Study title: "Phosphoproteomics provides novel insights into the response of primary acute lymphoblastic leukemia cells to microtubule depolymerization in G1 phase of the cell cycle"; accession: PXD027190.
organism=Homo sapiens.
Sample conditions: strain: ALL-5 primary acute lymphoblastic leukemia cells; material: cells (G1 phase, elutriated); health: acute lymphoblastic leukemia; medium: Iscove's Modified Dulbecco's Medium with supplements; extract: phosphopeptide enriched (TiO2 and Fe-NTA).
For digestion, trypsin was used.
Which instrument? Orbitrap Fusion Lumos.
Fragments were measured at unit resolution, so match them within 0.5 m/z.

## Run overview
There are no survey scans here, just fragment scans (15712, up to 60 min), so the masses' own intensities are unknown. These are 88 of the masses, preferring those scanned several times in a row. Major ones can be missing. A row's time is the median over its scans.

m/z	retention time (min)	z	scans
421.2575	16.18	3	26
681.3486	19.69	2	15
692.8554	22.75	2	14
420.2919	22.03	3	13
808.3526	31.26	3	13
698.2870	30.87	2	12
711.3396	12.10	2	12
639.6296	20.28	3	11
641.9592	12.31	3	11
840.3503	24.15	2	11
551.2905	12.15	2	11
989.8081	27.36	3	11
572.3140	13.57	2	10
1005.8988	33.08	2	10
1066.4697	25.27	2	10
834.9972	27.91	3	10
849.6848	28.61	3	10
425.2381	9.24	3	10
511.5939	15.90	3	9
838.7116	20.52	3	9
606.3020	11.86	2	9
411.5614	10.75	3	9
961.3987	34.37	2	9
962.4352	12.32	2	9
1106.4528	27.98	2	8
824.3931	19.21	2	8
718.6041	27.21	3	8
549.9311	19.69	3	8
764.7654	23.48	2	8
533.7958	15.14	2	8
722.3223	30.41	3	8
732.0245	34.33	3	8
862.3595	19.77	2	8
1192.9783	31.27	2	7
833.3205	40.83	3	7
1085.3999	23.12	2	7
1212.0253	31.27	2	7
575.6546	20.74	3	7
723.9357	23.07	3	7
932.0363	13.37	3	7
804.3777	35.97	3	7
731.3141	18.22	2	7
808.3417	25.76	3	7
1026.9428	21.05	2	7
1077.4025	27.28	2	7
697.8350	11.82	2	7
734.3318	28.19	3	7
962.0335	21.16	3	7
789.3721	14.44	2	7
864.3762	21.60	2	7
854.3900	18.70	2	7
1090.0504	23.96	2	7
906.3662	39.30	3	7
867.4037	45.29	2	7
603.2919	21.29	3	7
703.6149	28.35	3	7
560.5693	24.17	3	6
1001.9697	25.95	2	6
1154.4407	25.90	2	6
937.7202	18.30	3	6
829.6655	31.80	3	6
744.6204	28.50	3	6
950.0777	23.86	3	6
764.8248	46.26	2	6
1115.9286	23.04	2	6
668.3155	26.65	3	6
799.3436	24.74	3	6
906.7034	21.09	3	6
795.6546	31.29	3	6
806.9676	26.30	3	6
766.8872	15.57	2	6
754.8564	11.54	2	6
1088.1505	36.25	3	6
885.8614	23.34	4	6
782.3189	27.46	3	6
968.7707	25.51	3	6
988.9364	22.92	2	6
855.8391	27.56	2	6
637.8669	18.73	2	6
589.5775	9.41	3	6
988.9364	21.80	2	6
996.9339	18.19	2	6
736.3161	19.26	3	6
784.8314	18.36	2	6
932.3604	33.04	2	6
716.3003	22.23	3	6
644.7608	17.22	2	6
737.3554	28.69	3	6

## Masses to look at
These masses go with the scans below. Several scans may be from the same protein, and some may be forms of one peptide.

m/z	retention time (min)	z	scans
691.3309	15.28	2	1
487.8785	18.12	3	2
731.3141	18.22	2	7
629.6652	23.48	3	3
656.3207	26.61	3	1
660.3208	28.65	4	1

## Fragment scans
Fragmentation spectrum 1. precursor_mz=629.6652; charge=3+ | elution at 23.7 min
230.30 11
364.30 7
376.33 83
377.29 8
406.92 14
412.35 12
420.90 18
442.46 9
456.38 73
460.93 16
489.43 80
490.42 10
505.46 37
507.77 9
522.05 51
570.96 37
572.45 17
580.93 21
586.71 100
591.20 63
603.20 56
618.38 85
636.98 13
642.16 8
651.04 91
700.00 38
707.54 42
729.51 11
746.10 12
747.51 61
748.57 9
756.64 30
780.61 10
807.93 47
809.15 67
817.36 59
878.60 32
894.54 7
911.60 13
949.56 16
Suggested sequence: [TMT6plex]-S[Phospho]RQGSLAMEELK[TMT6plex] - low; else [TMT6plex]-SRQGS[Phospho]LAMEELK[TMT6plex] - low
From: Leukosialin (SPN, P16150)
Peak labels, taking the likeliest candidate:
364.30 → b5-98(2+)
376.33 → y1
377.29 → y1 isotope
420.90 → b6-98(2+)
456.38 → b7-98(2+)
460.93 → b6-18(2+)
489.43 → y2
490.42 → y2 isotope
505.46 → b7(2+)
522.05 → b8-98(2+)
570.96 → b8(2+)
618.38 → y3
651.04 → b10-98(2+)
700.00 → b10(2+)
707.54 → b11-98(2+)
729.51 → y4-18
746.10 → y11(2+)
747.51 → y4
748.57 → y4 isotope
756.64 → b11(2+)
878.60 → y5
911.60 → b7-98
949.56 → y6

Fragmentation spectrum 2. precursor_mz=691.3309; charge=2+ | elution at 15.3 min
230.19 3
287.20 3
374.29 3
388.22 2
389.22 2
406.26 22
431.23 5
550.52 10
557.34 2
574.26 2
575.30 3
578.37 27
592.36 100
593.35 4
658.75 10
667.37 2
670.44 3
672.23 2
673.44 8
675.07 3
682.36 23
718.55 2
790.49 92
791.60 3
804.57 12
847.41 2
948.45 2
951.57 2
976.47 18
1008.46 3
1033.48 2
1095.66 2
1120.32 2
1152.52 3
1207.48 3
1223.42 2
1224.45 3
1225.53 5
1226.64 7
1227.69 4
Suggested sequence: [TMT6plex]-GSGFPDGEGSSR - very high
From: Leukosialin (SPN, P16150)
Peak labels:
287.20 → b1
374.29 → b2
388.22 → y4-18
389.22 → y4-17
406.26 → y4
431.23 → b3
574.26 → y6-18
575.30 → y6-17
578.37 → b4
592.36 → y6
593.35 → y6 isotope
682.36 → prec-18(2+)
790.49 → b6
791.60 → b6 isotope
804.57 → y8
847.41 → b7
951.57 → y9
976.47 → b8
1008.46 → y10
1033.48 → b9
1207.48 → b11

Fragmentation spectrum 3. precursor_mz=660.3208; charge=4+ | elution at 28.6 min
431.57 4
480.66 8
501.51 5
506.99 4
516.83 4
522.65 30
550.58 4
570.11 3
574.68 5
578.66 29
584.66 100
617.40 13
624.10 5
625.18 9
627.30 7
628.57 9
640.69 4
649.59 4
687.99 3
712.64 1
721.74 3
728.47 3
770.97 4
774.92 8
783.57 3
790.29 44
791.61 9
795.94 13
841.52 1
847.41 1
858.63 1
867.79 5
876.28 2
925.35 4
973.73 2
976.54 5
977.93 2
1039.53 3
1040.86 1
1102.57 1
Compared with scan 2, the neutral mass is about 1256.61 Da heavier. Recurring here: scan 2's b4, b6 and b8.
Suggested sequence: [TMT6plex]-GSGFPDGEGS[Phospho]SRRPTLTTFFGR - low; else [TMT6plex]-GSGFPDGEGSS[Phospho]RRPTLTTFFGR - very low
From: Leukosialin (SPN, P16150)
Peak labels, taking the likeliest candidate:
480.66 → y12(3+)
522.65 → y14-98(3+)
578.66 → b4
584.66 → y16-98(3+)
617.40 → y16(3+)
627.30 → y5
728.47 → y6
790.29 → b6
791.61 → b13-18(2+)
976.54 → b8
1039.53 → y9
1102.57 → b10-98

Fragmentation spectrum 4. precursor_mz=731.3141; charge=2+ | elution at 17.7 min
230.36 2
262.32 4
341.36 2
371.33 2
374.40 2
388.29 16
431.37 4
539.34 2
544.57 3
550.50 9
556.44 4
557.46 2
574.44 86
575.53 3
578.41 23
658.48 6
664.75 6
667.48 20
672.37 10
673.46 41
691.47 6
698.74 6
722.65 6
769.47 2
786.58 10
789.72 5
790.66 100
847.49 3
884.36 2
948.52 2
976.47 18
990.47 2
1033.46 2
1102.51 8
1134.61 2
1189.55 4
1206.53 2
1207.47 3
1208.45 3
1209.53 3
Relative to scan 2, the neutral mass is about 79.97 Da heavier. Shared peaks include that scan's b2, b3, b4, b6, b7 and b8. Shifted by that mass: that scan's y6 to 672.37, y8 to 884.36.
Suggested sequence: [TMT6plex]-GSGFPDGEGS[Phospho]SR - high; else [TMT6plex]-GSGFPDGEGSS[Phospho]R - very low
From: Leukosialin (SPN, P16150)
Peak labels, taking the likeliest candidate:
262.32 → y2
374.40 → b2
388.29 → y4-98
431.37 → b3
550.50 → a4
574.44 → y6-98
575.53 → y6-98 isotope
578.41 → b4
658.48 → b5-17
672.37 → y6
722.65 → prec-18(2+)
786.58 → y8-98
790.66 → b6
847.49 → b7
884.36 → y8
976.47 → b8
990.47 → y10-98
1102.51 → b10-98
1189.55 → b11-98

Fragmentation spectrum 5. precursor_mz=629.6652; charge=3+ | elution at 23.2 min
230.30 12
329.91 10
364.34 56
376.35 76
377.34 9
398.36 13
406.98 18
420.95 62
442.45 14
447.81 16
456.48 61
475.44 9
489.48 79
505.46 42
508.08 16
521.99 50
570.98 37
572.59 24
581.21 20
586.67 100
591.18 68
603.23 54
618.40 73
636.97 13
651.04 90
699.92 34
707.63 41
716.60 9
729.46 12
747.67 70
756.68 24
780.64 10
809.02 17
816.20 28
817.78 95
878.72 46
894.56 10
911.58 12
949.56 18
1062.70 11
Suggested sequence: [TMT6plex]-SRQGS[Phospho]LAMEELK[TMT6plex] - moderate; else [TMT6plex]-S[Phospho]RQGSLAMEELK[TMT6plex] - very low
From: Leukosialin (SPN, P16150)
Peak labels, taking the likeliest candidate:
329.91 → b4(2+)
364.34 → b5-98(2+)
376.35 → y1
377.34 → y1 isotope
420.95 → b6-98(2+)
456.48 → b7-98(2+)
475.44 → y6(2+)
489.48 → y2
505.46 → b7(2+)
521.99 → b8-98(2+)
570.98 → b8(2+)
586.67 → b9-98(2+)
618.40 → y3
651.04 → b10-98(2+)
699.92 → b10(2+)
707.63 → b11-98(2+)
729.46 → y4-18
747.67 → y4
756.68 → b11(2+)
878.72 → y5
911.58 → b7-98
949.56 → y6
1062.70 → y7

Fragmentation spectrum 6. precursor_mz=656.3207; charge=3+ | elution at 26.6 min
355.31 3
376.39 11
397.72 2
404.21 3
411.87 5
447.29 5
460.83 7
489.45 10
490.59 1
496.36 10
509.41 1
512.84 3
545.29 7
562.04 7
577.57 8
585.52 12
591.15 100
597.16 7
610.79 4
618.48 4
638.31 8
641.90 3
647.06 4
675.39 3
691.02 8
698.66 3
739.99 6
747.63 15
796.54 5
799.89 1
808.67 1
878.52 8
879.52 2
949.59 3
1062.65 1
Suggested sequence: [TMT6plex]-S[Phospho]RQGS[Phospho]LAMEELK[TMT6plex] - very high
From: Leukosialin (SPN, P16150)
Peak labels:
376.39 → y1
404.21 → b5-98(2+)
460.83 → b6-98(2+)
489.45 → y2
490.59 → y2 isotope
496.36 → b7-98(2+)
545.29 → b7(2+)
562.04 → b8-98(2+)
610.79 → b8(2+)
618.48 → y3
675.39 → b9(2+)
691.02 → b10-98(2+)
739.99 → b10(2+)
747.63 → b11-98(2+) or y4
796.54 → b11(2+)
878.52 → y5
879.52 → y5 isotope
949.59 → y6
1062.65 → y7

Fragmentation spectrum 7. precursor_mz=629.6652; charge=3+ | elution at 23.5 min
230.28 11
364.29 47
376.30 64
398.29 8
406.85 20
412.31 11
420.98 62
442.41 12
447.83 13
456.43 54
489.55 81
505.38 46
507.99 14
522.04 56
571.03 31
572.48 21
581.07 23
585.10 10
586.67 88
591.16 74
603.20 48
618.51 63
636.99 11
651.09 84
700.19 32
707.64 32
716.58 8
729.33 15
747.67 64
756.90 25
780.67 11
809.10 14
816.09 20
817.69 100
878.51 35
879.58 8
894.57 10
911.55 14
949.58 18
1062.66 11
Relative to scan 6, this peptide measures about 79.97 Da lighter. The peaks in common include scan 6's y1, y2, y3, y5, y6 and y7. Shifted by that mass, divided by the ion's charge: that scan's b7(2+) to 505.38, b8(2+) to 571.03, b10(2+) to 700.19.
Suggested sequence: [TMT6plex]-SRQGS[Phospho]LAMEELK[TMT6plex] - moderate; else [TMT6plex]-S[Phospho]RQGSLAMEELK[TMT6plex] - very low
From: Leukosialin (SPN, P16150)
Peak labels, taking the likeliest candidate:
364.29 → b5-98(2+)
376.30 → y1
420.98 → b6-98(2+)
456.43 → b7-98(2+)
489.55 → y2
505.38 → b7(2+)
522.04 → b8-98(2+)
571.03 → b8(2+)
586.67 → b9-98(2+)
618.51 → y3
651.09 → b10-98(2+)
700.19 → b10(2+)
707.64 → b11-98(2+) or y10(2+)
747.67 → y4 or b11-18(2+)
878.51 → y5
879.58 → y5 isotope
911.55 → b7-98
949.58 → y6
1062.66 → y7

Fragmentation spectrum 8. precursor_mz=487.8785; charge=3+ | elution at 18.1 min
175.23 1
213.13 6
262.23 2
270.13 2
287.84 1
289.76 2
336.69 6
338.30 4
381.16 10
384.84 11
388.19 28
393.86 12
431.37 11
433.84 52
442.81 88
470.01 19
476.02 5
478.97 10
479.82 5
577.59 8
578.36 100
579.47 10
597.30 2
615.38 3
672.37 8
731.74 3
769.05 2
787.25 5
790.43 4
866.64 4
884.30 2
Same neutral mass as scan 4, at another charge and at about the same time. Recurring here: that scan's b3, b4, b6, y2, y6 and y8.
Suggested sequence: [TMT6plex]-GSGFPDGEGS[Phospho]SR - moderate; else [TMT6plex]-GSGFPDGEGSS[Phospho]R - very low
From: Leukosialin (SPN, P16150)
Peak labels, taking the likeliest candidate:
175.23 → y1
262.23 → y2
336.69 → y6(2+)
338.30 → b5(2+)
388.19 → y4-98
393.86 → y8-98(2+)
431.37 → b3
433.84 → y8-18(2+)
442.81 → y8(2+)
578.36 → b4
579.47 → b4 isotope
615.38 → y5
672.37 → y6
787.25 → y7
790.43 → b6
884.30 → y8

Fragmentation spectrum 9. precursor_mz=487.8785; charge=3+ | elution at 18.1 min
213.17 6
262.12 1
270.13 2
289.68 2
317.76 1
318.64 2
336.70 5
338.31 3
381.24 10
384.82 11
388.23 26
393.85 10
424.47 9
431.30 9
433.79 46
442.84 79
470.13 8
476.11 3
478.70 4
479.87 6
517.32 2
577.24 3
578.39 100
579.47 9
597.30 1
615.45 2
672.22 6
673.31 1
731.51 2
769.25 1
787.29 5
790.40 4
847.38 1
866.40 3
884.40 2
Same neutral mass as scan 4, at another charge and at about the same time. Shared peaks include that scan's b3, b4, b6, b7, y6 and y8.
Suggested sequence: [TMT6plex]-GSGFPDGEGS[Phospho]SR - moderate; else [TMT6plex]-GSGFPDGEGSS[Phospho]R - very low
From: Leukosialin (SPN, P16150)
Peak labels, taking the likeliest candidate:
336.70 → y6(2+)
388.23 → y4-98
393.85 → y8-98(2+)
424.47 → b7(2+)
431.30 → b3
433.79 → y8-18(2+)
442.84 → y8(2+)
479.87 → b8-18(2+)
578.39 → b4
579.47 → b4 isotope
672.22 → y6
673.31 → y6 isotope
787.29 → y7
790.40 → b6
847.38 → b7
866.40 → y8-18
884.40 → y8

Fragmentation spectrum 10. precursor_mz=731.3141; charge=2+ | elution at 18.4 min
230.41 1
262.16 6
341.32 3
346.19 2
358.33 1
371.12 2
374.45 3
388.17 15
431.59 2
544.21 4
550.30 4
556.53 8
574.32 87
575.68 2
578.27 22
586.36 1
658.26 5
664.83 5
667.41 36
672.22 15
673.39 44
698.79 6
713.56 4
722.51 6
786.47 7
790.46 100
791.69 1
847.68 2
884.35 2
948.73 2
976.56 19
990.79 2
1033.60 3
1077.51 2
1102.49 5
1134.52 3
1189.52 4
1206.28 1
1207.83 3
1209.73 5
The same precursor as scan 4. Recurring here: scan 4's b2, b4, b6, b7, b8, y2, y6 and y8.
Suggested sequence: [TMT6plex]-GSGFPDGEGS[Phospho]SR - high; else [TMT6plex]-GSGFPDGEGSS[Phospho]R - very low
From: Leukosialin (SPN, P16150)
Peak labels, taking the likeliest candidate:
262.16 → y2
374.45 → b2
388.17 → y4-98
550.30 → a4
574.32 → y6-98
578.27 → b4
672.22 → y6
722.51 → prec-18(2+)
786.47 → y8-98
790.46 → b6
847.68 → b7
884.35 → y8
976.56 → b8
1033.60 → b9
1077.51 → y11-98
1102.49 → b10-98
1189.52 → b11-98

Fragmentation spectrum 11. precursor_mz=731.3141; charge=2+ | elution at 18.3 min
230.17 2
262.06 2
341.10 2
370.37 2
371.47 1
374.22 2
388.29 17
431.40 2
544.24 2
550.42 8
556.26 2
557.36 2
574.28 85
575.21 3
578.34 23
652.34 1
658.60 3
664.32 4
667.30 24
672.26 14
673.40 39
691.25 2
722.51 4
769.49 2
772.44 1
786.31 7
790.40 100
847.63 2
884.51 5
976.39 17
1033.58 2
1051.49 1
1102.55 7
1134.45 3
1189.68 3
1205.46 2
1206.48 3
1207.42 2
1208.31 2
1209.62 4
The same precursor as scan 4. The peaks in common include that scan's b2, b3, b4, b6, b8, y2 and y6.
Suggested sequence: [TMT6plex]-GSGFPDGEGS[Phospho]SR - high; else [TMT6plex]-GSGFPDGEGSS[Phospho]R - very low
From: Leukosialin (SPN, P16150)
Peak labels, taking the likeliest candidate:
262.06 → y2
374.22 → b2
388.29 → y4-98
431.40 → b3
550.42 → a4
574.28 → y6-98
575.21 → y6-98 isotope
578.34 → b4
672.26 → y6
722.51 → prec-18(2+)
772.44 → b6-18
786.31 → y8-98
790.40 → b6
976.39 → b8
1033.58 → b9
1102.55 → b10-98
1189.68 → b11-98

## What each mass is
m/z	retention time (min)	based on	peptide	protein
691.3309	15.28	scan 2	[TMT6plex]-GSGFPDGEGSSR	SPN
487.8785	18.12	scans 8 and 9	[TMT6plex]-GSGFPDGEGS[Phospho]SR (site uncertain)	SPN
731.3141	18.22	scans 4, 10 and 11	[TMT6plex]-GSGFPDGEGS[Phospho]SR (site uncertain)	SPN
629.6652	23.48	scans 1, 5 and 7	[TMT6plex]-SRQGS[Phospho]LAMEELK[TMT6plex] (site uncertain)	SPN
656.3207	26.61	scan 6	[TMT6plex]-S[Phospho]RQGS[Phospho]LAMEELK[TMT6plex]	SPN
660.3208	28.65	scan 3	[TMT6plex]-GSGFPDGEGS[Phospho]SRRPTLTTFFGR (site uncertain)	SPN

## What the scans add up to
- Scans 1, 2, 3, 4, 5, 6, 7, 8, 9, 10 and 11: 3 peptides of Leukosialin (SPN, P16150). These scans cover residues 327-348 and 351-362 of its 400 residues.